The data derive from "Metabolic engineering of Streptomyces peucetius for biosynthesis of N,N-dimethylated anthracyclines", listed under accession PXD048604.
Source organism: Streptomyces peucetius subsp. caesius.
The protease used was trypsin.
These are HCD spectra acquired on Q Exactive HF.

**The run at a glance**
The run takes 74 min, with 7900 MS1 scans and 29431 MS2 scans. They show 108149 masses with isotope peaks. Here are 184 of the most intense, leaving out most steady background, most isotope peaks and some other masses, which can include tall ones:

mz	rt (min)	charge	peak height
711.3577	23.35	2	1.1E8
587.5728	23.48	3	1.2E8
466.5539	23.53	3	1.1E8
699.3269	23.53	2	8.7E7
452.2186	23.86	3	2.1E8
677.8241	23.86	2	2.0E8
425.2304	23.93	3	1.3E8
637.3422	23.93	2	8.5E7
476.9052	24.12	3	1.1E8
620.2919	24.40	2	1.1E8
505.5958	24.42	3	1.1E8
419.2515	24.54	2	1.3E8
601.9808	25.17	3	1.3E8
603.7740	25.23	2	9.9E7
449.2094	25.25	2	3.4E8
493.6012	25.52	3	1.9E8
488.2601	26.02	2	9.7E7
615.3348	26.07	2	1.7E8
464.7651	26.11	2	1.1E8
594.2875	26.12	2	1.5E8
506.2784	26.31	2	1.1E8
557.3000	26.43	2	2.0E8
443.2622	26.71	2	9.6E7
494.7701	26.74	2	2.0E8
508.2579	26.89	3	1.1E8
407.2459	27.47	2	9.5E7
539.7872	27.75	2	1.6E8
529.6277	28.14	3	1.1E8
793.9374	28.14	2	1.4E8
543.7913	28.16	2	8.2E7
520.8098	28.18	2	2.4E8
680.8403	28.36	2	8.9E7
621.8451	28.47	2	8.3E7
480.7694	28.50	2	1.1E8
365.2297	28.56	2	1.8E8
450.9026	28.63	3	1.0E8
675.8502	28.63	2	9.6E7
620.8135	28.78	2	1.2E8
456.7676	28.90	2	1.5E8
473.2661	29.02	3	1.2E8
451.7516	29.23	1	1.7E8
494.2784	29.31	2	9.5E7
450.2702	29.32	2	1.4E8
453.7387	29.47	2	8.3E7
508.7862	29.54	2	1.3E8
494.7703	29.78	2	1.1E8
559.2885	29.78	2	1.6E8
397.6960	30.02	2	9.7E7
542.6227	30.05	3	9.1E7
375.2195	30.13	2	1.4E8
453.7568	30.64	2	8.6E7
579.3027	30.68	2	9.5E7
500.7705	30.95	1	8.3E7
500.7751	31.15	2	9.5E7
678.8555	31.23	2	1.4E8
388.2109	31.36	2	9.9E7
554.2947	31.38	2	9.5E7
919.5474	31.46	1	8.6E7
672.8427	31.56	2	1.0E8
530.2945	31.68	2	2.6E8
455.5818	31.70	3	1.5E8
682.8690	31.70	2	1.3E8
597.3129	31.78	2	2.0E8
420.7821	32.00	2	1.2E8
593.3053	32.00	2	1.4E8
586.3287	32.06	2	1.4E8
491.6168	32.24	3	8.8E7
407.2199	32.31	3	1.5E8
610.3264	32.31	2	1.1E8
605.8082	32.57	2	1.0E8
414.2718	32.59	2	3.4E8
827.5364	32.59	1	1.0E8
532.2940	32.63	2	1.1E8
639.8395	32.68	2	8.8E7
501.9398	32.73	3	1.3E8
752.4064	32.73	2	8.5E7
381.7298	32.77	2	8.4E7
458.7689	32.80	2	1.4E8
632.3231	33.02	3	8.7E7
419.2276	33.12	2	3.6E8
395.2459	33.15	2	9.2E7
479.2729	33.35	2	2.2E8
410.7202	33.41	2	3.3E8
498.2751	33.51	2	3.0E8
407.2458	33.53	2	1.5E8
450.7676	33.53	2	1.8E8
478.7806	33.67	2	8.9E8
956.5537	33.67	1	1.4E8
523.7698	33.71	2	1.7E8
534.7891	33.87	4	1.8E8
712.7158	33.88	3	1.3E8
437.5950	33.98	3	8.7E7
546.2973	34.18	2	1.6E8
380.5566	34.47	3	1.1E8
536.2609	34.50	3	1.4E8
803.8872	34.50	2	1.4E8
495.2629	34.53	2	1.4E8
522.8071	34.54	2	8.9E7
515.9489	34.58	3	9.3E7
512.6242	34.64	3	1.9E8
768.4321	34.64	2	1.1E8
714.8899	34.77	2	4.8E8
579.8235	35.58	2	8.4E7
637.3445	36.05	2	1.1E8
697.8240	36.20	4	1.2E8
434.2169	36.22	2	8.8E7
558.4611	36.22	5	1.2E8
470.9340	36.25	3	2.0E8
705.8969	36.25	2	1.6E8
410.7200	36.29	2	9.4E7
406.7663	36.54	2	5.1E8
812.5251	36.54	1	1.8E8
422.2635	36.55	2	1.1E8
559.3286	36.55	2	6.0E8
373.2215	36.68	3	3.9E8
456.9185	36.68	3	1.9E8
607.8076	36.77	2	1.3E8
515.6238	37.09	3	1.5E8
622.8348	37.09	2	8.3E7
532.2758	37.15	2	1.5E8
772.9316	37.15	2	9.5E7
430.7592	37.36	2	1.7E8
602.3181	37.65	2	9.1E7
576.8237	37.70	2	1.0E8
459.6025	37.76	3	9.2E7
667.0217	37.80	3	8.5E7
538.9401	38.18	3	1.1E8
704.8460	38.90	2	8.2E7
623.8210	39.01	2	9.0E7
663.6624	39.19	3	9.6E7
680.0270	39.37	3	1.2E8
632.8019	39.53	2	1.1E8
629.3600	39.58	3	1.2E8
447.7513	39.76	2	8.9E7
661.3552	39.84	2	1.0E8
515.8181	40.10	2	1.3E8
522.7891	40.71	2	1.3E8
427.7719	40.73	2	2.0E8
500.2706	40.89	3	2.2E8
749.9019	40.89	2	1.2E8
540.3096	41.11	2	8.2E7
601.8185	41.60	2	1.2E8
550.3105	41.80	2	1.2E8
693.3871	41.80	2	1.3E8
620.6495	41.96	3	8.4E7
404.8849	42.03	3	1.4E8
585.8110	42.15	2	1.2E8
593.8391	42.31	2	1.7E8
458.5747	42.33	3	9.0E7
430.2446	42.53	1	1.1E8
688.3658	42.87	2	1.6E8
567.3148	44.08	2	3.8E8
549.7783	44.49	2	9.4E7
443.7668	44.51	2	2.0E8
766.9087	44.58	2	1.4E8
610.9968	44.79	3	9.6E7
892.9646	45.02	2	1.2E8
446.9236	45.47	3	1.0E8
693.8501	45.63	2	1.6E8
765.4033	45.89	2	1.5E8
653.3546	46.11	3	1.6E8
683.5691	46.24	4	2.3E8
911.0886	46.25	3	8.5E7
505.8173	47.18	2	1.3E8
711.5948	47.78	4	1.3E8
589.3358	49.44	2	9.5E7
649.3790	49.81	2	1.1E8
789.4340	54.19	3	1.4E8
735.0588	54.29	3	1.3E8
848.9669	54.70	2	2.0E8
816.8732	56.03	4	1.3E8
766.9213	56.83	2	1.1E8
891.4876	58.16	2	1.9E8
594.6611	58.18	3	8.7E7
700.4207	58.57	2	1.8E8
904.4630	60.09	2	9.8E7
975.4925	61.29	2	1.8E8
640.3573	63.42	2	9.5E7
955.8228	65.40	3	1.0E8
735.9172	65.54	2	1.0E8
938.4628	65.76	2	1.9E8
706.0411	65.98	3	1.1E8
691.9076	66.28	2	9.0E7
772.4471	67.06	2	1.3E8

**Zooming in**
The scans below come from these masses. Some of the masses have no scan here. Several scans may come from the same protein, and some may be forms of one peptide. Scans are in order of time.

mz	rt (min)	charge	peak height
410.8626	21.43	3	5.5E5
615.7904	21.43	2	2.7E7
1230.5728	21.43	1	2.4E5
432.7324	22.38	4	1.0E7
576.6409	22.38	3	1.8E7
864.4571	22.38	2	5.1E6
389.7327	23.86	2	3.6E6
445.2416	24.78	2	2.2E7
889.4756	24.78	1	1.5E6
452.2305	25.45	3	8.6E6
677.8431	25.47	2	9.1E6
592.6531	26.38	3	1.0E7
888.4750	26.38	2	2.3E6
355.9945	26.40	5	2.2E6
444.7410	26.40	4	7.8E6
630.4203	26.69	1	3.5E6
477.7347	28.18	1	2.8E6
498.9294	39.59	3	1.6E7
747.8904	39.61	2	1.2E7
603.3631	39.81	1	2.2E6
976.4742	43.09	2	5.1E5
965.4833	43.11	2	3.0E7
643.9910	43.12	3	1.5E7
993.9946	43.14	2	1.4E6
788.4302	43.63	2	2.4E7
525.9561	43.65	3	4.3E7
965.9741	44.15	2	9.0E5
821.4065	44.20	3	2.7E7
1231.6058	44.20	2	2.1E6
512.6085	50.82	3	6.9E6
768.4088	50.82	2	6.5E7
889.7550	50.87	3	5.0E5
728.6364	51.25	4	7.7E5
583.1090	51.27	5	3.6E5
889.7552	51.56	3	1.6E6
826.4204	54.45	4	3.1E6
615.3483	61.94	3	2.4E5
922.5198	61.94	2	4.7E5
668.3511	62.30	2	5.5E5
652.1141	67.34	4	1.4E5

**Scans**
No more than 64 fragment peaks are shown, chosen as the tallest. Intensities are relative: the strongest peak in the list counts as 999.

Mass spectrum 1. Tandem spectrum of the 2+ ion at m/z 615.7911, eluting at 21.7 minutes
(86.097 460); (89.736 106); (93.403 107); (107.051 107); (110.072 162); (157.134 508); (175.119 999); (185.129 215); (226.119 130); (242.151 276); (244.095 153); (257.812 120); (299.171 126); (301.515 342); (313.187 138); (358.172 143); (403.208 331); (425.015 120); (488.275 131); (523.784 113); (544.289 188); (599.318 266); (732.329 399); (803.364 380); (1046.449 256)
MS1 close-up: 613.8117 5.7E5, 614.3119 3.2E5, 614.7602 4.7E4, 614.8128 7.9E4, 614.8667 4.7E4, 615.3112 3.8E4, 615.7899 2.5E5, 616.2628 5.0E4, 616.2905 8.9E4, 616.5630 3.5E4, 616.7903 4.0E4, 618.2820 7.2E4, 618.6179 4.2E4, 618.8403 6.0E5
Assignments:
175.119	y1 +R
403.208	y3 +NN
732.329	y6 +DVD
803.364	y7 +A
1046.449	y9 +NE
185.129	b2 +AL
299.171	b3 +N
157.134	a2
244.095	int(NE)
86.097	immonium L/I
Candidates, best first: {"ALNEADVDNNR": "firm, 99%"}
Protein: Small ribosomal subunit protein uS9 (rpsI, A0ABY6IA84)

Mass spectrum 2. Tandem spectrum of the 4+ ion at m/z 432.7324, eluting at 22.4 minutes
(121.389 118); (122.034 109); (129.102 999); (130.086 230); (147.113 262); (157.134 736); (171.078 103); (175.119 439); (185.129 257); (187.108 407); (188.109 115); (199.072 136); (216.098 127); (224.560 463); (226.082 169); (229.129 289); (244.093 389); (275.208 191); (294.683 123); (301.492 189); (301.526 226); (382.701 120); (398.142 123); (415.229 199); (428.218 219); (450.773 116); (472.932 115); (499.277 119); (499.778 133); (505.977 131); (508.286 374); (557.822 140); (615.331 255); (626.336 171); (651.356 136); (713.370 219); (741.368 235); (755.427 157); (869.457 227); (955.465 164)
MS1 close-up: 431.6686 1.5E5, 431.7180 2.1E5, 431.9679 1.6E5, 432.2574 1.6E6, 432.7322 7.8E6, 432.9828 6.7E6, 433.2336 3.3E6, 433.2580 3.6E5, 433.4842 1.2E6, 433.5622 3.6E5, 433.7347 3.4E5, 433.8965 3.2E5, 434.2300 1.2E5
Assignments:
147.113	y1 +K
275.208	y2 +K
450.773	y8(2+)
508.286	y9(2+) +D
557.822	y10(2+) +V
615.331	y11(2+) +D
185.129	b2 +AL
428.218	b4 +NE
129.102	y1-18
130.086	y1-17
499.277	y9-18(2+)
499.778	y9-17(2+)
157.134	a2
Candidates, best first: {"ALNEADVDNNRGALKK": "firm, 99%"}
Protein: Small ribosomal subunit protein uS9 (rpsI, A0ABY6IA84)

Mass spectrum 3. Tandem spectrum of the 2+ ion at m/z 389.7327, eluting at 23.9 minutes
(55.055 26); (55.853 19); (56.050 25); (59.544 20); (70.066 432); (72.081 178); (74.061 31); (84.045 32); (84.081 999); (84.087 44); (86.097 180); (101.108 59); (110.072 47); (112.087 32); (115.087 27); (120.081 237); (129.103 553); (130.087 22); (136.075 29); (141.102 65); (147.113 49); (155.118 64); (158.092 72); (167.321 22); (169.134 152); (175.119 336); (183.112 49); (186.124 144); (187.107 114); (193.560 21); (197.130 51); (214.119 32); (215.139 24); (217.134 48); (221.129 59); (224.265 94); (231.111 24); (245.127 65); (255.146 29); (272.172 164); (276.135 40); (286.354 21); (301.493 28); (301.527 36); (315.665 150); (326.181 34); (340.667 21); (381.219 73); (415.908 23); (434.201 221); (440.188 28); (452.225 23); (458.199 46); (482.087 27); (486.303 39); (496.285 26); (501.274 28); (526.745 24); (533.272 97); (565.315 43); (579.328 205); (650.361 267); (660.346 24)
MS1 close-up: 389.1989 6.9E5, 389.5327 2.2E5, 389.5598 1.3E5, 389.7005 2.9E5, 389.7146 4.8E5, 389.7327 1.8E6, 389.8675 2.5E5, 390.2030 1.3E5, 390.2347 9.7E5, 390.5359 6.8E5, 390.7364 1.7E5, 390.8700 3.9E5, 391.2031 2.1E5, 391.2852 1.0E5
Assignments:
175.119	y1 +R
579.328	y5
650.361	y6 +A
158.092	y1-17
245.127	y2-17
183.112	b2-17
101.108	a1
381.219	parent-17(2+)
276.135	int(AGF)
84.081	immonium K-17
86.097	immonium L/I
112.087	immonium R-17
120.081	immonium F
Candidates, best first: {"KAGFLSR": "good, 90%"}
Protein: Small ribosomal subunit protein uS9 (rpsI, A0ABY6IA84)

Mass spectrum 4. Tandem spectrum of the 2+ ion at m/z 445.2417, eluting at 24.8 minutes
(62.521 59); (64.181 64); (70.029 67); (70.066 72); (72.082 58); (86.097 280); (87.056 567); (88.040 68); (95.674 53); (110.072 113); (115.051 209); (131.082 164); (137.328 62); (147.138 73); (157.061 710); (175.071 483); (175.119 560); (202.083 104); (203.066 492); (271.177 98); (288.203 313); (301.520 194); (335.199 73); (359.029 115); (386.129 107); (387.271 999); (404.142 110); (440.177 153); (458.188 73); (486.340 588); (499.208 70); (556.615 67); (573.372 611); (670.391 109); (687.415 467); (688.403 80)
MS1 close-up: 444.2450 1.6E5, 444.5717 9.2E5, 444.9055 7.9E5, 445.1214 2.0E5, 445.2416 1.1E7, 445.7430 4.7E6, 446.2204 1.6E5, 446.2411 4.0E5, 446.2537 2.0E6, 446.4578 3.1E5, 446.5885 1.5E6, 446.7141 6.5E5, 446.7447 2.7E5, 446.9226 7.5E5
Assignments:
175.119	y1 +R
288.203	y2 +L
387.271	y3 +V
486.340	y4 +V
573.372	y5 +S
687.415	y6 +N
203.066	b2 +SD
404.142	b4 +NS
271.177	y2-17
670.391	y6-17
386.129	b4-18
175.071	a2
202.083	int(NS)
72.082	immonium V
86.097	immonium L/I
87.056	immonium N
88.040	immonium D
Candidates, best first: {"SDNSVVLR": "firm, 99%"}
Protein: Citrate synthase (OGH68_12335, A0ABY6I8L1)

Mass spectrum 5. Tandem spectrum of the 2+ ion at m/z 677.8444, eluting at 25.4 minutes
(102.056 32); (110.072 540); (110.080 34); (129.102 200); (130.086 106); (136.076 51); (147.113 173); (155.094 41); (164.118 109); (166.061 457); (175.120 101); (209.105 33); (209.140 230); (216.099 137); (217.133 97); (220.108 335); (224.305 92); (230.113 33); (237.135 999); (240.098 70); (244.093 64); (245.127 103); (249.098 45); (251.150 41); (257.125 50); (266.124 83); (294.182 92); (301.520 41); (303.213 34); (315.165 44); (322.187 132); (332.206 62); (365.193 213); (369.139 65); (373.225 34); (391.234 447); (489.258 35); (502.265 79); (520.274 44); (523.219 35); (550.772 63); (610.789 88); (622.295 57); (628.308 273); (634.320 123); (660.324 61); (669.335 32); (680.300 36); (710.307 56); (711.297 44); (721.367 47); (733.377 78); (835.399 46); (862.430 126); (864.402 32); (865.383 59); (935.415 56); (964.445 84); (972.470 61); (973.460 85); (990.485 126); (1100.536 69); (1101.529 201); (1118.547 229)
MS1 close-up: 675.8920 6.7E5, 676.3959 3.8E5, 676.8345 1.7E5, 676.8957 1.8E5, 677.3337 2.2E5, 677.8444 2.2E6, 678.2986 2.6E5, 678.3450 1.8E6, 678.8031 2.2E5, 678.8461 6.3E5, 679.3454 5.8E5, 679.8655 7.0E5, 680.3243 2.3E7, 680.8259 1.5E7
Assignments:
147.113	y1 +K
294.182	y2 +F
391.234	y3 +P
520.274	y4 +E
634.320	y5 +N
862.430	y7 +EV
990.485	y8 +Q
1118.547	y9 +Q
628.308	y10(2+) +H
237.135	b2 +VH
365.193	b3 +Q
622.295	b5 +QE
721.367	b6 +V
835.399	b7 +N
964.445	b8 +E
129.102	y1-18
130.086	y1-17
373.225	y3-18
502.265	y4-18
972.470	y8-18
973.460	y8-17
1100.536	y9-18
1101.529	y9-17
550.772	y9-18(2+)
209.140	a2
669.335	parent-17(2+)
216.099	int(NE-28)
217.133	int(PF-28)
244.093	int(NE)
245.127	int(PF)
257.125	int(QQ)
266.124	int(HQ)
102.056	immonium E
110.072	immonium H
Candidates, best first: {"VHQQEVNEPFK": "firm, 99%"}
Protein: Small ribosomal subunit protein uS9 (rpsI, A0ABY6IA84)

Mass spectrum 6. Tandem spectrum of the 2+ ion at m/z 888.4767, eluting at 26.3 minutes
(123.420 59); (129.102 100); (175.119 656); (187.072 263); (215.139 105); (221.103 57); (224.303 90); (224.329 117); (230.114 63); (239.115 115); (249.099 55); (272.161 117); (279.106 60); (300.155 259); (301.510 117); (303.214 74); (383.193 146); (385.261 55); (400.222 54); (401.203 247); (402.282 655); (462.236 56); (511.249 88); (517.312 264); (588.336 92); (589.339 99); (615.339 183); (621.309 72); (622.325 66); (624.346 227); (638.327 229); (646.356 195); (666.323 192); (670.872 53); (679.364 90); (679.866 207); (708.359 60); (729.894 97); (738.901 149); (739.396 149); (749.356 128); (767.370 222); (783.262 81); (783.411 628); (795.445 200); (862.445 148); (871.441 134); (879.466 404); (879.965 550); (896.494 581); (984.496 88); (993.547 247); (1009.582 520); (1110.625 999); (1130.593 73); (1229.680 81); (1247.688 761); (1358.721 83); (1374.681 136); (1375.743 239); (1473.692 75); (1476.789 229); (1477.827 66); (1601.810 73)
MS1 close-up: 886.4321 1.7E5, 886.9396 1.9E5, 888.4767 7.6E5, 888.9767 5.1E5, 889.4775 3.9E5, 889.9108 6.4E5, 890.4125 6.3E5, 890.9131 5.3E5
Assignments:
175.119	y1 +R
303.214	y2 +K
402.282	y3 +V
517.312	y4 +D
646.356	y5 +E
783.411	y6 +H
896.494	y7 +L
1009.582	y8 +L
1110.625	y9 +T
1247.688	y10 +H
624.346	y10(2+)
1375.743	y11 +Q
1476.789	y12 +T
738.901	y12(2+)
795.445	y13(2+) +I
187.072	b2 +GE
300.155	b3 +I
401.203	b4 +T
666.323	b6 +QH
767.370	b7 +T
993.547	b9 +LL
1130.593	b10 +H
1374.681	b12 +ED
1601.810	b14 +VK
385.261	y3-17
1229.680	y10-18
615.339	y10-18(2+)
1358.721	y11-17
679.364	y11-18(2+)
679.866	y11-17(2+)
729.894	y12-18(2+)
383.193	b4-18
511.249	b5-18
749.356	b7-18
862.445	b8-18
621.309	b11-18(2+)
272.161	a3
638.327	a6
879.466	parent-18(2+)
879.965	parent-17(2+)
215.139	int(IT)
221.103	int(HT-18)
230.114	int(TQ)
239.115	int(HT)
739.396	y12(2+) isotope
Candidates, best first: {"GEITQHTLLHEDVKR": "firm, 99%"}
Protein: Citrate synthase (OGH68_12335, A0ABY6I8L1)

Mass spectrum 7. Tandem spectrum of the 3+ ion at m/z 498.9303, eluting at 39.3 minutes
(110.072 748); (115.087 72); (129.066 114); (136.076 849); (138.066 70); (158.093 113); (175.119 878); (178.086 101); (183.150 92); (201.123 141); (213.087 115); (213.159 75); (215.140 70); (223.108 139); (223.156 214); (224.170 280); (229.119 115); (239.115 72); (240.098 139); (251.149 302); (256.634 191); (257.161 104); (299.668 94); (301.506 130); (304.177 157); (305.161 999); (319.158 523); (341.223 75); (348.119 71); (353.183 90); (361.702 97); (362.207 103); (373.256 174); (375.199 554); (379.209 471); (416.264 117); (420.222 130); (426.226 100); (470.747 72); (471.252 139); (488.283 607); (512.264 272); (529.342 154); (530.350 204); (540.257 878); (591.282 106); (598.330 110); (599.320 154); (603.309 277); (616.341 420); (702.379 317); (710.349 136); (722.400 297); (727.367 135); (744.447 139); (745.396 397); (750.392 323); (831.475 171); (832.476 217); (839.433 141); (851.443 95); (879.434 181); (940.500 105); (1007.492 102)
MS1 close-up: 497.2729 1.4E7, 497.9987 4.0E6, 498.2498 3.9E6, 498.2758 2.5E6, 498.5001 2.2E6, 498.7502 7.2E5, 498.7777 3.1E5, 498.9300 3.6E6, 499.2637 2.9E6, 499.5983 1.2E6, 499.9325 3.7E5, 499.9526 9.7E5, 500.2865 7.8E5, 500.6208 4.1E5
Assignments:
175.119	y1 +R
375.199	y3 +AE
488.283	y4 +L
616.341	y5 +Q
540.257	b4
319.158	b5(2+) +P
750.392	b6 +I
879.434	b7 +E
1007.492	b8 +Q
158.093	y1-17
471.252	y4-17
598.330	y5-18
599.320	y5-17
299.668	y5-18(2+)
727.367	y6-18
512.264	a4
722.400	a6
851.443	a7
136.076	immonium Y
Candidates, best first: {"YRGYPIEQLAER": "firm, 99%"}
Protein: Citrate synthase (OGH68_12335, A0ABY6I8L1)
Likely interfering peptide: HLAGPDTDLETHVDDVVR, 4+, precursor 498.00. Ions: b2 251.149, y3 373.256, b4 379.209, y5 603.309, y6 702.379, y7 839.433

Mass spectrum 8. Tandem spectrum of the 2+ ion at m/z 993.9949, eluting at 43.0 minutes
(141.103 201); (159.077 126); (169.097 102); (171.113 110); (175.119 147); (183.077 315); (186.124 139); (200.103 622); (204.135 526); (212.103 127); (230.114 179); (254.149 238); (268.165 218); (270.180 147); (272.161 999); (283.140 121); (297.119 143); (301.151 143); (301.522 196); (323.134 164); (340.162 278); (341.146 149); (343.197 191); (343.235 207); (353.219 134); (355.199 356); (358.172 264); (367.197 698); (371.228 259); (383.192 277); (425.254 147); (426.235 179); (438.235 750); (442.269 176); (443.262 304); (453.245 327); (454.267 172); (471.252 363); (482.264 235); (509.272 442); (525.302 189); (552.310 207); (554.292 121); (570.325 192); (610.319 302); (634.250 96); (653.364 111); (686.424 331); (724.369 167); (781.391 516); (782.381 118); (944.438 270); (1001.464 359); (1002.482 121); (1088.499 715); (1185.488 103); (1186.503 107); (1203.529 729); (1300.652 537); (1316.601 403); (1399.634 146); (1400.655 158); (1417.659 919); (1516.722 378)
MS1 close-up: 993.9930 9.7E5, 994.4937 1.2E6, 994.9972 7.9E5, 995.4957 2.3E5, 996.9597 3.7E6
Assignments: none made
Candidates, best first: unassigned

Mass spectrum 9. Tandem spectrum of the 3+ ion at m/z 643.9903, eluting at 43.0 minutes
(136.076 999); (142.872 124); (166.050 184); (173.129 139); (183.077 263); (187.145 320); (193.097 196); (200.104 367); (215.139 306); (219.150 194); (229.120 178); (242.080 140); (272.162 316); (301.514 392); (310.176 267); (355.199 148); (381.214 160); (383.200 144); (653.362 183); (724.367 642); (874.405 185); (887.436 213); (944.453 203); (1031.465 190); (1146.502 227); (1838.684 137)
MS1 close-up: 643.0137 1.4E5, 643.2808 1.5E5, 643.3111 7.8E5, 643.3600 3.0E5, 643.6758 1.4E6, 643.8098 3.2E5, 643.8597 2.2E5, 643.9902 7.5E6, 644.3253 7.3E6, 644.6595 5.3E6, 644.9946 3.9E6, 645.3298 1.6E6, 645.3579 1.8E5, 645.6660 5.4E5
Assignments:
310.176	y2 +YK
381.214	y3 +A
724.367	y7
887.436	y8 +Y
944.453	y9 +G
1031.465	y10 +S
1146.502	y11 +D
200.104	b2 +AQ
183.077	b2-17
653.362	b7-18
187.145	int(TL-28)
215.139	int(TL)
229.120	int(LD)
272.162	int(TGL)
136.076	immonium Y
Candidates, best first: {"AQTGLVTLDSGYGNTAAYK": "good, 90%"}
Protein: Citrate synthase (OGH68_12335, A0ABY6I8L1)

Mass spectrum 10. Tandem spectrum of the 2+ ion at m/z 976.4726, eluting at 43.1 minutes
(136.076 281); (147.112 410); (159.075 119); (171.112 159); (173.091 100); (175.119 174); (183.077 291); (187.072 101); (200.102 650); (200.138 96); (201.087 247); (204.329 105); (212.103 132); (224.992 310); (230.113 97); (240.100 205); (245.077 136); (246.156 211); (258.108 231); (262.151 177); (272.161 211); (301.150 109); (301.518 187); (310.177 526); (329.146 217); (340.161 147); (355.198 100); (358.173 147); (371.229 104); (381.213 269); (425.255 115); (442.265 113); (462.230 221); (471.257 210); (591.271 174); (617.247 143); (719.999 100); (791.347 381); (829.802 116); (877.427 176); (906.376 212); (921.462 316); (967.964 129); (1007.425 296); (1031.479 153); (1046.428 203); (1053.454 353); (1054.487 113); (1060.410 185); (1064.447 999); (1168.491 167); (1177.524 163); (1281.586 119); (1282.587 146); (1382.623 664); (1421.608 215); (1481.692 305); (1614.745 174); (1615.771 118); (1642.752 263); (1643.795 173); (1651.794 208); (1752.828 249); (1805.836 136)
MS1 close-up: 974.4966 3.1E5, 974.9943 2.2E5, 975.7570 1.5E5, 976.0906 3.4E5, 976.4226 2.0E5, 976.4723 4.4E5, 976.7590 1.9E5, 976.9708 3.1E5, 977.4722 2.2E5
Against scan 9, the neutral mass is about 21.98 Da heavier. Shared peaks include scan 9's b2, y2, y3 and y10. Shifted by that mass: scan 9's y11 to 1168.491.
Assignments:
147.112	y1 +K
310.177	y2 +Y
381.213	y3 +A
1031.479	y10
1168.491	y11 +D[+21.9819]
1281.586	y12 +L
1382.623	y13 +T
1481.692	y14 +V
1651.794	y16 +GL
1752.828	y17 +T
200.102	b2 +AQ
301.150	b3 +T
358.173	b4 +G
471.257	b5 +L
921.462	b9
1642.752	b17
1805.836	b18 +Y
183.077	b2-17
340.161	b4-18
967.964	parent-17(2+)
159.075	int(TG)
171.112	int(GL)
173.091	int(TA)
212.103	int(QT-18)
230.113	int(QT)
272.161	int(TGL)
371.229	int(TGLV)
136.076	immonium Y
1282.587	y12 isotope
Candidates, best first: {"AQTGLVTLDSGYGNTAAYK + a sodium ion in place of a proton (+21.982 Da) (site open)": "good, 90%"}
Protein: Citrate synthase (OGH68_12335, A0ABY6I8L1)

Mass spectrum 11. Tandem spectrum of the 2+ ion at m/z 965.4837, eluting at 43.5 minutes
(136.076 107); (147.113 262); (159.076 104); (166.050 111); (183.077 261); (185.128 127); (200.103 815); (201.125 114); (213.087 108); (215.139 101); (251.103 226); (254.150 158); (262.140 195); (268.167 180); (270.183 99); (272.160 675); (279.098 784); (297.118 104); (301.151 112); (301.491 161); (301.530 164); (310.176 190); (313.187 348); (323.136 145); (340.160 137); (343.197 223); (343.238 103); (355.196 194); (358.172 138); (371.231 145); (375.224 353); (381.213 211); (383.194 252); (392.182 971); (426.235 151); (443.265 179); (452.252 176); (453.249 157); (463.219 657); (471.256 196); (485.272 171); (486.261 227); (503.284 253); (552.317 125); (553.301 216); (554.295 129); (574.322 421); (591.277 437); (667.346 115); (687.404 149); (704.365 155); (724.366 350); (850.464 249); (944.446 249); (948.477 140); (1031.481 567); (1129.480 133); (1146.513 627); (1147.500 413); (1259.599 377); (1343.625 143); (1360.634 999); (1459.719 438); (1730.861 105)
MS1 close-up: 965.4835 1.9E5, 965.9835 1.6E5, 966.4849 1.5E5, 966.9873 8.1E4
Same neutral mass as scan 9, in a different charge state and at about the same time. Shared peaks include scan 9's b2, y2, y3, y7, y9, y10 and y11.
Assignments:
147.113	y1 +K
310.176	y2 +Y
381.213	y3 +A
452.252	y4 +A
553.301	y5 +T
667.346	y6 +N
724.366	y7 +G
944.446	y9 +GY
1031.481	y10 +S
1146.513	y11 +D
1259.599	y12 +L
1360.634	y13 +T
1459.719	y14 +V
1730.861	y17 +TGL
200.103	b2 +AQ
301.151	b3 +T
358.172	b4 +G
471.256	b5 +L
1129.480	y11-17
1343.625	y13-17
183.077	b2-17
340.160	b4-18
453.249	b5-18
552.317	b6-18
443.265	a5
159.076	int(TG)
201.125	int(VT)
215.139	int(TL)
254.150	int(TGL-18)
270.183	int(GLV)
272.160	int(TGL)
371.231	int(TGLV)
136.076	immonium Y
Candidates, best first: {"AQTGLVTLDSGYGNTAAYK": "firm, 99%"}
Protein: Citrate synthase (OGH68_12335, A0ABY6I8L1)

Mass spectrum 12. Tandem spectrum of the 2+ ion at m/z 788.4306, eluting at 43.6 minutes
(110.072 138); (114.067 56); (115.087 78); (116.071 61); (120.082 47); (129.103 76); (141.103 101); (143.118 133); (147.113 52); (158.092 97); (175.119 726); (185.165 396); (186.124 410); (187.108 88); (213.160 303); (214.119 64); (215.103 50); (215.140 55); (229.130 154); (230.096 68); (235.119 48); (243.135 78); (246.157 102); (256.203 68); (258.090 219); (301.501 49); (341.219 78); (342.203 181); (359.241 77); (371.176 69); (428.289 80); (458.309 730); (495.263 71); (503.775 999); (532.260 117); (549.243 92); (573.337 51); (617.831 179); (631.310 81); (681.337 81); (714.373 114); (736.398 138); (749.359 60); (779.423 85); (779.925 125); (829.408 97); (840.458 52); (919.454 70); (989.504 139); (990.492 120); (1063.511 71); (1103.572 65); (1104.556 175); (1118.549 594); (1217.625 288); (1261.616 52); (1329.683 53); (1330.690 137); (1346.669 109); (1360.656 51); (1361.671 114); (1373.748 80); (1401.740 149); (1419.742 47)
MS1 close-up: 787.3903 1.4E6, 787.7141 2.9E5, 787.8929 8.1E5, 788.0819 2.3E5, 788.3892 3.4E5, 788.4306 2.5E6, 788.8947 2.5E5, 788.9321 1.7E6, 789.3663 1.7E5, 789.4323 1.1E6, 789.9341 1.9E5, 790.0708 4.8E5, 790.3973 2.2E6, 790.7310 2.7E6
Assignments:
175.119	y1 +R
246.157	y2 +A
359.241	y3 +I
458.309	y4 +V
573.337	y5 +D
736.398	y6 +Y
503.775	y8(2+) +NR
617.831	y10(2+) +LD
213.160	b2 +VL
342.203	b3 +E
840.458	b7
1118.549	b9 +YD
1217.625	b10 +V
1330.690	b11 +I
1401.740	b12 +A
158.092	y1-17
229.130	y2-17
495.263	y8-17(2+)
1346.669	y11-17
185.165	a2
1373.748	a12
779.423	parent-18(2+)
187.108	int(DV-28)
215.103	int(DV)
215.140	int(LE-28)
243.135	int(LE)
549.243	int(DNRY)
779.925	parent-18(2+) isotope
Candidates, best first: {"VLELDNRYDVIAR": "firm, 99%"}
Protein: Small ribosomal subunit protein uS9 (rpsI, A0ABY6IA84)

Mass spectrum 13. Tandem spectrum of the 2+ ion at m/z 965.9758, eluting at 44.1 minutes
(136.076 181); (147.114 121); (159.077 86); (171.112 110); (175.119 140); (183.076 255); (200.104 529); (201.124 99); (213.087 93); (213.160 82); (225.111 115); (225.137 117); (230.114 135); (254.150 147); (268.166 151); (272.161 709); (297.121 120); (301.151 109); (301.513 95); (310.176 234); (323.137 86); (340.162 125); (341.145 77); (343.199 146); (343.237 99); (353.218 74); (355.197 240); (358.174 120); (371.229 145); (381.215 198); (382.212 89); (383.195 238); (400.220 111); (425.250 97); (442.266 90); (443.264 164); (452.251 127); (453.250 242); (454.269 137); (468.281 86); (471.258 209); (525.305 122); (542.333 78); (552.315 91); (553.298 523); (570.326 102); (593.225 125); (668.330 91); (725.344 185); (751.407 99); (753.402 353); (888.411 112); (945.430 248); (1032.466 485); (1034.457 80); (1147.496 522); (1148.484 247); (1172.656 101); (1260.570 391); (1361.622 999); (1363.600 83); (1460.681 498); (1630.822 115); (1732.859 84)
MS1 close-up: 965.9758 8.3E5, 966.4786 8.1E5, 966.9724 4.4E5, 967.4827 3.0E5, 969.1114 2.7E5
Against scan 11, the neutral mass is about 0.98 Da heavier. Shared peaks include that scan's b3, b4, b5, y1, y2, y3, y4 and y5. Moved by the same mass: scan 11's y6 to 668.330, y7 to 725.344, y9 to 945.430, y10 to 1032.466, y11 to 1147.496.
Assignments:
147.114	y1 +K
310.176	y2 +Y
381.215	y3 +A
452.251	y4 +A
553.298	y5 +T
668.330	y6 +N[+0.9840]
725.344	y7 +G
888.411	y8 +Y
945.430	y9 +G
1032.466	y10 +S
1147.496	y11 +D
1260.570	y12 +L
1361.622	y13 +T
1460.681	y14 +V
1630.822	y16 +GL
200.104	b2 +AQ
301.151	b3 +T
358.174	b4 +G
471.258	b5 +L
570.326	b6 +V
183.076	b2-17
340.162	b4-18
341.145	b4-17
453.250	b5-18
552.315	b6-18
443.264	a5
542.333	a6
159.077	int(TG)
171.112	int(GL)
201.124	int(VT)
213.160	int(LV)
230.114	int(QT)
254.150	int(TGL-18)
272.161	int(TGL)
371.229	int(TGLV)
400.220	int(QTGL)
136.076	immonium Y
Candidates, best first: {"AQTGLVTLDSGYGN[+0.9840]TAAYK": "firm, 99%"}
Protein: Citrate synthase (OGH68_12335, A0ABY6I8L1)

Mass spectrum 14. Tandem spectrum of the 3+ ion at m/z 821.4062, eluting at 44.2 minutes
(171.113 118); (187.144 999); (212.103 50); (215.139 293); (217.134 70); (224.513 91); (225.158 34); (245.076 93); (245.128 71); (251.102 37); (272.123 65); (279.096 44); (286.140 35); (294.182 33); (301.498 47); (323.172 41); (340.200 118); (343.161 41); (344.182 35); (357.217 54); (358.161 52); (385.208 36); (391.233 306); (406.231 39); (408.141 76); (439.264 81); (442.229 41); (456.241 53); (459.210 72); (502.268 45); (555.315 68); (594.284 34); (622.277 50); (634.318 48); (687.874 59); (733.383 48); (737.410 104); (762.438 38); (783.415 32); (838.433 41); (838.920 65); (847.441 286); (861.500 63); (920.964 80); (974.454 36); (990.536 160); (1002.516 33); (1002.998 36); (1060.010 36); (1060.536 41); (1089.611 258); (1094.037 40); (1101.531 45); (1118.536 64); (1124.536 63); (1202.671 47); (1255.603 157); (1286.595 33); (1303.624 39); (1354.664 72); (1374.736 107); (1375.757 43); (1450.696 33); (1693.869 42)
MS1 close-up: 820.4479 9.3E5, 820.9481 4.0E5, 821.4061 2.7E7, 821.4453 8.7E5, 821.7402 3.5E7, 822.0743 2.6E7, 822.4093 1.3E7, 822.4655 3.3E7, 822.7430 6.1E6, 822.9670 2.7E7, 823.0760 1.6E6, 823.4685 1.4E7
Against scan 5, the neutral mass is about 1107.52 Da heavier. Recurring here: scan 5's y2, y3, y5 and y9.
Assignments:
294.182	y2 +FK
391.233	y3 +P
634.318	y5 +NE
733.383	y6 +V
1118.536	y9 +QQE
1255.603	y10 +H
1354.664	y11 +V
1693.869	y14 +PNK
847.441	y14(2+)
920.964	y15(2+) +F
1002.516	y16(2+) +Y
1060.010	y17(2+) +D
1124.536	y18(2+) +E
215.139	b2 +TL
344.182	b3 +E
459.210	b4 +D
622.277	b5 +Y
502.268	y4-18
1101.531	y9-17
838.433	y14-18(2+)
838.920	y14-17(2+)
187.144	a2
212.103	int(PN)
217.134	int(FP-28)
245.076	int(ED)
245.128	int(FP)
251.102	int(DY-28)
279.096	int(DY)
340.200	int(PNK)
343.161	int(EVN)
358.161	int(LED)
408.141	int(EDY)
439.264	int(PNKV)
Candidates, best first: {"TLEDYFPNKVHQQEVNEPFK": "firm, 99%"}
Protein: Small ribosomal subunit protein uS9 (rpsI, A0ABY6IA84)

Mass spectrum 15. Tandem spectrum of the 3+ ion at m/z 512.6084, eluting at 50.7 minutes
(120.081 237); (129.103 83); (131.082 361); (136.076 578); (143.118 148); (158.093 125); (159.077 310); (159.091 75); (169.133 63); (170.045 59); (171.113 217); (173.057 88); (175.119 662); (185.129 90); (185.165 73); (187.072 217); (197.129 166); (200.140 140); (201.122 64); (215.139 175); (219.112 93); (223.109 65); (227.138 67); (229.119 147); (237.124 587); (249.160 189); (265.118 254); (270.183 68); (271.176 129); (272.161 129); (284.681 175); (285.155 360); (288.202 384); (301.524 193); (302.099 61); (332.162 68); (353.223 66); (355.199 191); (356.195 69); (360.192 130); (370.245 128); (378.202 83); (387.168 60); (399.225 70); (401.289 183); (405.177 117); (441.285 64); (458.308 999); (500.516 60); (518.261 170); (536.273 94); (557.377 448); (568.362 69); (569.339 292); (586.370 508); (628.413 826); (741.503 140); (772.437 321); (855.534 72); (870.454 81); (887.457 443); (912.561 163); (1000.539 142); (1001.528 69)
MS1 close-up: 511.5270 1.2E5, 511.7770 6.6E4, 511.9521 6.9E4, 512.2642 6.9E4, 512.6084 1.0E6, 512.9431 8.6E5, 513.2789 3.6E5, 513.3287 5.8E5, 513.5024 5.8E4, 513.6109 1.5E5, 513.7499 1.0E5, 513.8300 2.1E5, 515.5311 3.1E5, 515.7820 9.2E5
Assignments:
175.119	y1 +R
288.202	y2 +L
401.289	y3 +I
458.308	y4 +G
586.370	y5 +Q
772.437	y7 +GE
887.457	y8 +D
1000.539	y9 +L
159.077	b2 +SA
272.161	b3 +I
536.273	b5 +TY
158.093	y1-17
271.176	y2-17
441.285	y4-17
569.339	y5-17
378.202	y7-17(2+)
355.199	b4-18
518.261	b5-18
131.082	a2
173.057	int(DG)
185.129	int(AI)
187.072	int(GE)
197.129	int(IT-18)
201.122	int(LD-28)
215.139	int(IT)
229.119	int(LD)
237.124	int(TY-28)
265.118	int(TY)
302.099	int(DGE)
136.076	immonium Y
Candidates, best first: {"SAITYLDGEQGILR": "firm, 99%"}
Protein: Citrate synthase (OGH68_12335, A0ABY6I8L1)
Likely interfering peptide: LGNIAGVLIR, 2+, precursor 513.33. Ions: b2 171.113, b3 285.155, y5 557.377, y6 628.413, y7 741.503, y9 912.561

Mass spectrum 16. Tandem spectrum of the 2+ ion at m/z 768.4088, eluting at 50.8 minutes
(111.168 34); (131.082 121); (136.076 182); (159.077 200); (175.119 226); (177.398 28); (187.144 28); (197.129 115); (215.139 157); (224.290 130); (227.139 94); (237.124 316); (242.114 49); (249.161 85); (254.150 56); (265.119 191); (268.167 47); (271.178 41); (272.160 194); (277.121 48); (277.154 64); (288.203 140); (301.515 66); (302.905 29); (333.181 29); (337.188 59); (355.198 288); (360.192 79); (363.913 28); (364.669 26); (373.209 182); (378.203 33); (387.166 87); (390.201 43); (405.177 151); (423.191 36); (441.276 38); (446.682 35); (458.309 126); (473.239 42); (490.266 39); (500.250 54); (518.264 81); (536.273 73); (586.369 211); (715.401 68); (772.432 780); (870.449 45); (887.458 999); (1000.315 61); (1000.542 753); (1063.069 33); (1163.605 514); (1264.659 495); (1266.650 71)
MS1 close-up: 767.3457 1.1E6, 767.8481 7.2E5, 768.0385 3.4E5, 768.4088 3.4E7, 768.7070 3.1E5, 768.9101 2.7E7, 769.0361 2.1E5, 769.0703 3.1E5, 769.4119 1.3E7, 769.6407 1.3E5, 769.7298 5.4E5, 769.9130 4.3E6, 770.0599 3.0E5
Same neutral mass as scan 15, at another charge and at about the same time. Shared peaks include that scan's b5, y1, y2, y4, y5, y7, y8 and y9.
Assignments:
175.119	y1 +R
288.203	y2 +L
458.309	y4 +GI
586.369	y5 +Q
772.432	y7 +GE
887.458	y8 +D
1000.542	y9 +L
1163.605	y10 +Y
1264.659	y11 +T
159.077	b2 +SA
272.160	b3 +I
373.209	b4 +T
536.273	b5 +Y
271.178	y2-17
378.203	y7-17(2+)
254.150	b3-18
355.198	b4-18
518.264	b5-18
131.082	a2
187.144	int(IT-28)
197.129	int(IT-18)
215.139	int(IT)
237.124	int(TY-28)
249.161	int(YL-28)
265.119	int(TY)
277.154	int(YL)
136.076	immonium Y
Candidates, best first: {"SAITYLDGEQGILR": "firm, 99%"}
Protein: Citrate synthase (OGH68_12335, A0ABY6I8L1)

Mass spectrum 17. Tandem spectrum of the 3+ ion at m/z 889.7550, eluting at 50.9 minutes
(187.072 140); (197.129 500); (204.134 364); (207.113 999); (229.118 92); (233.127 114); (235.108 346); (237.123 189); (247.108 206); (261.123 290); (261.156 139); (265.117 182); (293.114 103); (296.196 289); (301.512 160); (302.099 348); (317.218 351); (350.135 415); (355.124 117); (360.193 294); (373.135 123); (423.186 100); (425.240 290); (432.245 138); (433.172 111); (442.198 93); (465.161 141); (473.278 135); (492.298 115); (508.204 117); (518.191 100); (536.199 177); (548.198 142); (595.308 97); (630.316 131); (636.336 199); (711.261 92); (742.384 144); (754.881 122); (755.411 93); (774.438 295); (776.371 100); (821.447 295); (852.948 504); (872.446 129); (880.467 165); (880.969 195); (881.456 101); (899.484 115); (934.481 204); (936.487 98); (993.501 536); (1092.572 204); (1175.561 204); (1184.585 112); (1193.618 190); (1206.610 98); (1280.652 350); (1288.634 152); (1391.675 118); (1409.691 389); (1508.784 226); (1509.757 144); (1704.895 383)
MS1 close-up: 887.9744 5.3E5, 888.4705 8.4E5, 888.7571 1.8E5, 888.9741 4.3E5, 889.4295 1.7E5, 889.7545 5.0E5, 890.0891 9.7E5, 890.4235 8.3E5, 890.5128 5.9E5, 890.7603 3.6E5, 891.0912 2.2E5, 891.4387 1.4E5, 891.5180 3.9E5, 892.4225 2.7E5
Assignments:
204.134	y2 +GK
317.218	y3 +I
432.245	y4 +D
636.336	y6 +GF
821.447	y7 +K[+57.0215]
936.487	y8 +D
993.501	y9 +G
1092.572	y10 +V
1193.618	y11 +T
1280.652	y12 +S
1409.691	y13 +E
754.881	y14(2+) +V
1704.895	y16 +PV
852.948	y16(2+)
934.481	y17(2+) +Y
235.108	b2 +YA
350.135	b3 +D
536.199	b5 +GE
1391.675	y13-18
518.191	b5-18
207.113	a2
508.204	a5
187.072	int(AD)
197.129	int(PV)
229.118	int(VE)
233.127	int(YP-28)
237.123	int(YT-28)
247.108	int(YT-18)
261.123	int(YP)
265.117	int(YT)
293.114	int(EY)
296.196	int(PVV)
302.099	int(DGE)
360.193	int(YPV)
373.135	int(ADGE)
425.240	int(PVVE)
465.161	int(DGEY)
Candidates, best first: {"YADGEYTYPVVESTVGDK[+57.0215]GFDIGK": "fair, 75%"}
Protein: Citrate synthase (OGH68_12335, A0ABY6I8L1), if the peptide is right

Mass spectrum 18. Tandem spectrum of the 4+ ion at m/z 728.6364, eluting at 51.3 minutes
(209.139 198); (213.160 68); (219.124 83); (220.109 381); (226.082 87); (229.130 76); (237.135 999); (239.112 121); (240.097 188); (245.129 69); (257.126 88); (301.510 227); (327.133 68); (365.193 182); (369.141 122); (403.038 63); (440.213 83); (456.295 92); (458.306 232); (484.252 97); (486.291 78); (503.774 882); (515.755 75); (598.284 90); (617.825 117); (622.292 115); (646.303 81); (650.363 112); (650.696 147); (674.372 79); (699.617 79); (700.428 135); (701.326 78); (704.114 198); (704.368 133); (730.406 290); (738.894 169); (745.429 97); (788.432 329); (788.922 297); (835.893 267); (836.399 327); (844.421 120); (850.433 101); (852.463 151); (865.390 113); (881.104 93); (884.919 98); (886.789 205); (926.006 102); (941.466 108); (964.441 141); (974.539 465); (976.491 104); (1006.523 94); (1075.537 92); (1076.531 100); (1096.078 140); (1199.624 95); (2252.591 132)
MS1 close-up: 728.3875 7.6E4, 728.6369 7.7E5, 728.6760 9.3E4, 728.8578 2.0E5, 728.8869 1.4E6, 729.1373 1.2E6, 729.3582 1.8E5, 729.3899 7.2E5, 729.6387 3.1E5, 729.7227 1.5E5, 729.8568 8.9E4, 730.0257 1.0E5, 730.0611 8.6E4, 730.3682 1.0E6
Compared with scan 12, the neutral mass is about 1335.67 Da heavier. Shared peaks include that scan's y4, y8(2+) and y10(2+).
Assignments:
458.306	y4
1006.523	y8
503.774	y8(2+)
617.825	y10(2+) +LD
738.894	y12(2+) +LE
788.432	y13(2+) +V
852.463	y14(2+) +K
926.006	y15(2+) +F
974.539	y16(2+) +P
1096.078	y18(2+) +NE
237.135	b2 +VH
365.193	b3 +Q
622.292	b5 +QE
964.441	b8 +VNE
229.130	y2-17
219.124	b2-18
209.139	a2
213.160	int(VL)
245.129	int(PF)
257.126	int(QQ)
440.213	int(VNEP)
Candidates, best first: {"VHQQEVNEPFKVLELDNRYDVIAR": "firm, 99%"}
Protein: Small ribosomal subunit protein uS9 (rpsI, A0ABY6IA84)

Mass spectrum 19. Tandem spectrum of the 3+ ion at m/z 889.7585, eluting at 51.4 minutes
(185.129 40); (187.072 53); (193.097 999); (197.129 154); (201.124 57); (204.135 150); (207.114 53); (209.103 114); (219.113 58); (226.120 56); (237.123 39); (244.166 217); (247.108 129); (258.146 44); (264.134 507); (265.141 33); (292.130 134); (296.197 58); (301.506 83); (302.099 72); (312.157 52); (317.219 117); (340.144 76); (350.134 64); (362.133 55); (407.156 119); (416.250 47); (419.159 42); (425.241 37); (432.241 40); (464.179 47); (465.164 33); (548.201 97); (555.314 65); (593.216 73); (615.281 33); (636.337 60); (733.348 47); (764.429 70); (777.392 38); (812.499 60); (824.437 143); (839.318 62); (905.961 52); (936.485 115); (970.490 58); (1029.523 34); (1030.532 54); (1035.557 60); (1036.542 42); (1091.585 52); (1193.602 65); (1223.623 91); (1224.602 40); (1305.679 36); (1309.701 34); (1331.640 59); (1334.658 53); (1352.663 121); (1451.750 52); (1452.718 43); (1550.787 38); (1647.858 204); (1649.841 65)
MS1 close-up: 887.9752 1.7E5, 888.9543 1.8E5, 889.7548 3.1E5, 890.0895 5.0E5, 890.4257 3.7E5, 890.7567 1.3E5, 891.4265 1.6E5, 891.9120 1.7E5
Assignments:
204.135	y2 +GK
317.219	y3 +I
432.241	y4 +D
636.337	y6 +GF
764.429	y7 +K
936.485	y9 +GD
1035.557	y10 +V
1223.623	y12 +ST
1352.663	y13 +E
1451.750	y14 +V
1550.787	y15 +V
1647.858	y16 +P
824.437	y16(2+)
905.961	y17(2+) +Y
292.130	b2 +[+57.0215]-YA
407.156	b3 +D
464.179	b4 +G
593.216	b5 +E
1334.658	y13-18
1029.523	y19-17(2+)
839.318	b7-18
193.097	a1
264.134	a2
187.072	int(AD)
197.129	int(PV)
201.124	int(TV)
258.146	int(TVG)
296.197	int(PVV)
302.099	int(DGE)
350.134	int(GEY)
425.241	int(PVVE)
465.164	int(DGEY)
Candidates, best first: {"[+57.0215]-YADGEYTYPVVESTVGDKGFDIGK": "fair, 70%"}
Protein: Citrate synthase (OGH68_12335, A0ABY6I8L1), if the peptide is right

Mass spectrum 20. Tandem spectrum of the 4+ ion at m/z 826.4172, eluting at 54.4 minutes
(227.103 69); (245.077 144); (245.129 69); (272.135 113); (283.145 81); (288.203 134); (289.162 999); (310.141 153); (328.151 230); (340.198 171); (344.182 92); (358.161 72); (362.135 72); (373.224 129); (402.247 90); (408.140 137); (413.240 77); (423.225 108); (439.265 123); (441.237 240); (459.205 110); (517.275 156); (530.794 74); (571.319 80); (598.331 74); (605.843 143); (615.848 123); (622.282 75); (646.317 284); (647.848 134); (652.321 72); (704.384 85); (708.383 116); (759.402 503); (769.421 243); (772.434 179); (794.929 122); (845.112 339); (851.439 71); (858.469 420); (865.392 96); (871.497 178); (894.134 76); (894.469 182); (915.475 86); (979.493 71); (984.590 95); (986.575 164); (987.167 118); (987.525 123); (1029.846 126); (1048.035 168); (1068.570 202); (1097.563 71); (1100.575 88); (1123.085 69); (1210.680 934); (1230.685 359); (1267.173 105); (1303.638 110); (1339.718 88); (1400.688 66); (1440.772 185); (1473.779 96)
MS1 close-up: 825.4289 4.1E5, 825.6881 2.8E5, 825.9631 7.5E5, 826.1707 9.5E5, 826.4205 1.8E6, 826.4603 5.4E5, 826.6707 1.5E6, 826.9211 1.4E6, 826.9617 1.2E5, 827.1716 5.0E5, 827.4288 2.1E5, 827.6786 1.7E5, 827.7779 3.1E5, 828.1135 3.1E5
Assignments:
289.162	y2 +NR
517.275	y4 +LD
646.317	y5 +E
759.402	y6 +L
858.469	y7 +V
1230.685	y10 +PFK
615.848	y10(2+)
1473.779	y12 +NE
851.439	y14(2+) +EV
915.475	y15(2+) +Q
1048.035	y17(2+) +HQ
1097.563	y18(2+) +V
1267.173	y21(2+) +PNK
845.112	y21(3+)
894.134	y22(3+) +F
1029.846	y25(3+) +EDY
344.182	b3 +TLE
459.205	b4 +D
272.135	y2-17
227.103	int(EP)
245.077	int(ED)
245.129	int(FP)
340.198	int(PNK)
358.161	int(LED)
373.224	int(PFK)
408.140	int(EDY)
439.265	int(PNKV)
704.384	int(PNKVHQ)
894.469	y22(3+) isotope
Candidates, best first: {"TLEDYFPNKVHQQEVNEPFKVLELDNR picked at isotope +1": "tentative, 55%", "TLEDYFPN[+0.9840]KVHQQEVNEPFKVLELDNR": "speculative, 30%"}
Protein: Small ribosomal subunit protein uS9 (rpsI, A0ABY6IA84)

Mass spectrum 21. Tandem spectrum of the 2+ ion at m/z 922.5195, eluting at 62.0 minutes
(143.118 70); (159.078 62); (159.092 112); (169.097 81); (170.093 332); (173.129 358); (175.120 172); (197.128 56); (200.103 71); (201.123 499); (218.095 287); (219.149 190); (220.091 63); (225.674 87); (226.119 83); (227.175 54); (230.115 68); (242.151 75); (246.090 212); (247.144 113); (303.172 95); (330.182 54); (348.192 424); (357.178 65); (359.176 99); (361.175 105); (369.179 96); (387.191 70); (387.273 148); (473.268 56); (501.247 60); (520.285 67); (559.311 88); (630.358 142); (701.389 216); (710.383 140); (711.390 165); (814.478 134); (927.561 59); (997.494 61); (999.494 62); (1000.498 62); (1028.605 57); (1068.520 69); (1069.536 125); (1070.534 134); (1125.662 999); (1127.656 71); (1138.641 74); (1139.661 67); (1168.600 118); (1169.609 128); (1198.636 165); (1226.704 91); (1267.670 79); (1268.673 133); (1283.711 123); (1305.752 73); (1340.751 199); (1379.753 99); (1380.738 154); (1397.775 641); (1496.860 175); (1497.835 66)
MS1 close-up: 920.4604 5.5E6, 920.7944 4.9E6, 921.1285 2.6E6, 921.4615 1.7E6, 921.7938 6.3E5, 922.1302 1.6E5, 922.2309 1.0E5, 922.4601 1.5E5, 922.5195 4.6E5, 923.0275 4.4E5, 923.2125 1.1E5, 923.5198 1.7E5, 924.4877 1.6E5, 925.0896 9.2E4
Assignments:
175.120	y1 +R
387.273	y3 +LV
559.311	y5 +GD
630.358	y6 +A
701.389	y7 +A
814.478	y8 +L
927.561	y9 +L
1028.605	y10 +T
1125.662	y11 +P
1226.704	y12 +T
1283.711	y13 +G
1340.751	y14 +G
1397.775	y15 +G
1496.860	y16 +V
201.123	b2 +TV
348.192	b3 +F
1379.753	y15-18
1380.738	y15-17
330.182	b3-18
173.129	a2
159.078	int(GT)
200.103	int(AAG)
219.149	int(VF-28)
227.175	int(LL)
247.144	int(VF)
357.178	int(GTPT)
Candidates, best first: {"TVFVGGGTPTLLAAGDLVR": "firm, 99%"}

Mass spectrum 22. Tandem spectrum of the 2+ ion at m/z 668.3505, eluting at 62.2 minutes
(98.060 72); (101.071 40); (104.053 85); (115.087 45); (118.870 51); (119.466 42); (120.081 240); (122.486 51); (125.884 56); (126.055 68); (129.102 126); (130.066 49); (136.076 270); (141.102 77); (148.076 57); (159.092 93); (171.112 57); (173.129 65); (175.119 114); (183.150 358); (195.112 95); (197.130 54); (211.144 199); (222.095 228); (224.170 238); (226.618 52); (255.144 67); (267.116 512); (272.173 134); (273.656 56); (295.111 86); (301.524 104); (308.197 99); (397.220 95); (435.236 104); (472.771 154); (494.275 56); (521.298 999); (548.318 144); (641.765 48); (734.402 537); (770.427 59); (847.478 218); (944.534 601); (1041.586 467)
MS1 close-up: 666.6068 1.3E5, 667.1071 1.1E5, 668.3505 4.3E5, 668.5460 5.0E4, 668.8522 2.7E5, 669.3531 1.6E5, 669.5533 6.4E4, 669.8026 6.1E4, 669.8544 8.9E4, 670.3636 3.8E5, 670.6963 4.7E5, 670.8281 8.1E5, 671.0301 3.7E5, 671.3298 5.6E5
Assignments:
175.119	y1 +R
272.173	y2 +P
435.236	y3 +Y
548.318	y4 +I
734.402	y5 +W
847.478	y6 +I
944.534	y7 +P
472.771	y7(2+)
1041.586	y8 +P
521.298	y8(2+)
295.111	b2 +MY
255.144	y2-17
267.116	a2
183.150	int(PI-28)
195.112	int(PP)
211.144	int(PI)
308.197	int(PPI)
397.220	int(PIW)
494.275	int(PPIW)
770.427	int(PPIWIY)
104.053	immonium M
136.076	immonium Y
159.092	immonium W
Candidates, best first: {"MYPPIWIYPR": "firm, 99%"}

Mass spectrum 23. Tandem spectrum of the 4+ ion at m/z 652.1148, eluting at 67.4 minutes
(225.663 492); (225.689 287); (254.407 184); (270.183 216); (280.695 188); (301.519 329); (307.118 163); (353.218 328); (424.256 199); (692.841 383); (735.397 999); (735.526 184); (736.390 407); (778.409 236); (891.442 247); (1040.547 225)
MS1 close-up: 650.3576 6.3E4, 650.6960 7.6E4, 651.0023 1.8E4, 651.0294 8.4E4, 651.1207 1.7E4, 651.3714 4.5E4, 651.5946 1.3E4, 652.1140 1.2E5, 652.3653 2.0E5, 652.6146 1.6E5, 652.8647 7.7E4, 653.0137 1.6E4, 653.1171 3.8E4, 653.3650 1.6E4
Assignments:
735.397	y7
1040.547	y10 +PHA
692.841	y14(2+)
270.183	b3 +GLV
353.218	b4-18
Candidates, best first: {"GLVTVLGALVQAVSGEAPHAPGPAHTR": "tentative, 60%"}

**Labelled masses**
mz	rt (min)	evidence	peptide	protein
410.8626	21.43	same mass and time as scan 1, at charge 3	ALNEADVDNNR	rpsI
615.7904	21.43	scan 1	ALNEADVDNNR	rpsI
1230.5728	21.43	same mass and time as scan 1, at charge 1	ALNEADVDNNR	rpsI
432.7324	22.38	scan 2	ALNEADVDNNRGALKK	rpsI
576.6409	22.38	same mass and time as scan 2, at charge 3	ALNEADVDNNRGALKK	rpsI
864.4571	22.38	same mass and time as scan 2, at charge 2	ALNEADVDNNRGALKK	rpsI
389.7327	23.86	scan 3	KAGFLSR	rpsI
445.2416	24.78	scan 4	SDNSVVLR	Citrate synthase (A0ABY6I8L1)
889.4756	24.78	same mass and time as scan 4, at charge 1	SDNSVVLR	Citrate synthase (A0ABY6I8L1)
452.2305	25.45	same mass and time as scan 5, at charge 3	VHQQEVNEPFK	rpsI
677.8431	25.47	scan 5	VHQQEVNEPFK	rpsI
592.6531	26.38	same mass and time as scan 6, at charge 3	GEITQHTLLHEDVKR	Citrate synthase (A0ABY6I8L1)
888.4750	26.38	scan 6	GEITQHTLLHEDVKR	Citrate synthase (A0ABY6I8L1)
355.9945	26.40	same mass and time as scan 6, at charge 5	GEITQHTLLHEDVKR	Citrate synthase (A0ABY6I8L1)
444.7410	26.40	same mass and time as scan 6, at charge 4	GEITQHTLLHEDVKR	Citrate synthase (A0ABY6I8L1)
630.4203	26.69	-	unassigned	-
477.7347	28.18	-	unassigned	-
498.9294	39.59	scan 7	YRGYPIEQLAER	Citrate synthase (A0ABY6I8L1)
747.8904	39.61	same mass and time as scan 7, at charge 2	YRGYPIEQLAER	Citrate synthase (A0ABY6I8L1)
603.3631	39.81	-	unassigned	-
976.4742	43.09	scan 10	AQTGLVTLDSGYGNTAAYK plus a sodium ion in place of a proton (+21.982 Da), site not determined	Citrate synthase (A0ABY6I8L1)
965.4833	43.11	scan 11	AQTGLVTLDSGYGNTAAYK	Citrate synthase (A0ABY6I8L1)
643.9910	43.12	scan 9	AQTGLVTLDSGYGNTAAYK	Citrate synthase (A0ABY6I8L1)
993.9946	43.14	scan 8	unassigned	-
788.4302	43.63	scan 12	VLELDNRYDVIAR	rpsI
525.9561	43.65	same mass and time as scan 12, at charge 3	VLELDNRYDVIAR	rpsI
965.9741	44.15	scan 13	AQTGLVTLDSGYGN[+0.9840]TAAYK	Citrate synthase (A0ABY6I8L1)
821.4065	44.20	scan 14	TLEDYFPNKVHQQEVNEPFK	rpsI
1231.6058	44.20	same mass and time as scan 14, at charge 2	TLEDYFPNKVHQQEVNEPFK	rpsI
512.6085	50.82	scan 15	SAITYLDGEQGILR	Citrate synthase (A0ABY6I8L1)
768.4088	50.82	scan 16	SAITYLDGEQGILR	Citrate synthase (A0ABY6I8L1)
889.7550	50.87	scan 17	YADGEYTYPVVESTVGDK[+57.0215]GFDIGK (uncertain)	Citrate synthase (A0ABY6I8L1), if the peptide is right
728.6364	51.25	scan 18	VHQQEVNEPFKVLELDNRYDVIAR	rpsI
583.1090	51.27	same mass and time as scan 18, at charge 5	VHQQEVNEPFKVLELDNRYDVIAR	rpsI
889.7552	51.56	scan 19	[+57.0215]-YADGEYTYPVVESTVGDKGFDIGK (uncertain)	Citrate synthase (A0ABY6I8L1), if the peptide is right
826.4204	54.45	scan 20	TLEDYFPNKVHQQEVNEPFKVLELDNR picked at isotope +1 (uncertain)	rpsI
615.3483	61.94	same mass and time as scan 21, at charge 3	TVFVGGGTPTLLAAGDLVR	-
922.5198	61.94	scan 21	TVFVGGGTPTLLAAGDLVR	-
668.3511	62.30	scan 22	MYPPIWIYPR	-
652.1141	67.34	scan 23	GLVTVLGALVQAVSGEAPHAPGPAHTR (uncertain)	-

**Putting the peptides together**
- Scans 1, 2, 3, 5, 12, 14, 18 and 20: 8 peptides of Small ribosomal subunit protein uS9 (rpsI, A0ABY6IA84). These scans cover residues 73-105 and 125-146 of its 170 residues.
- Scans 4, 6, 7, 9, 10, 11, 13, 15 and 16: 5 peptides of Citrate synthase (OGH68_12335, A0ABY6I8L1). These scans cover residues 2-9, 36-80 and 106-120 of its 429 residues. Scans 17 and 19 may belong here too.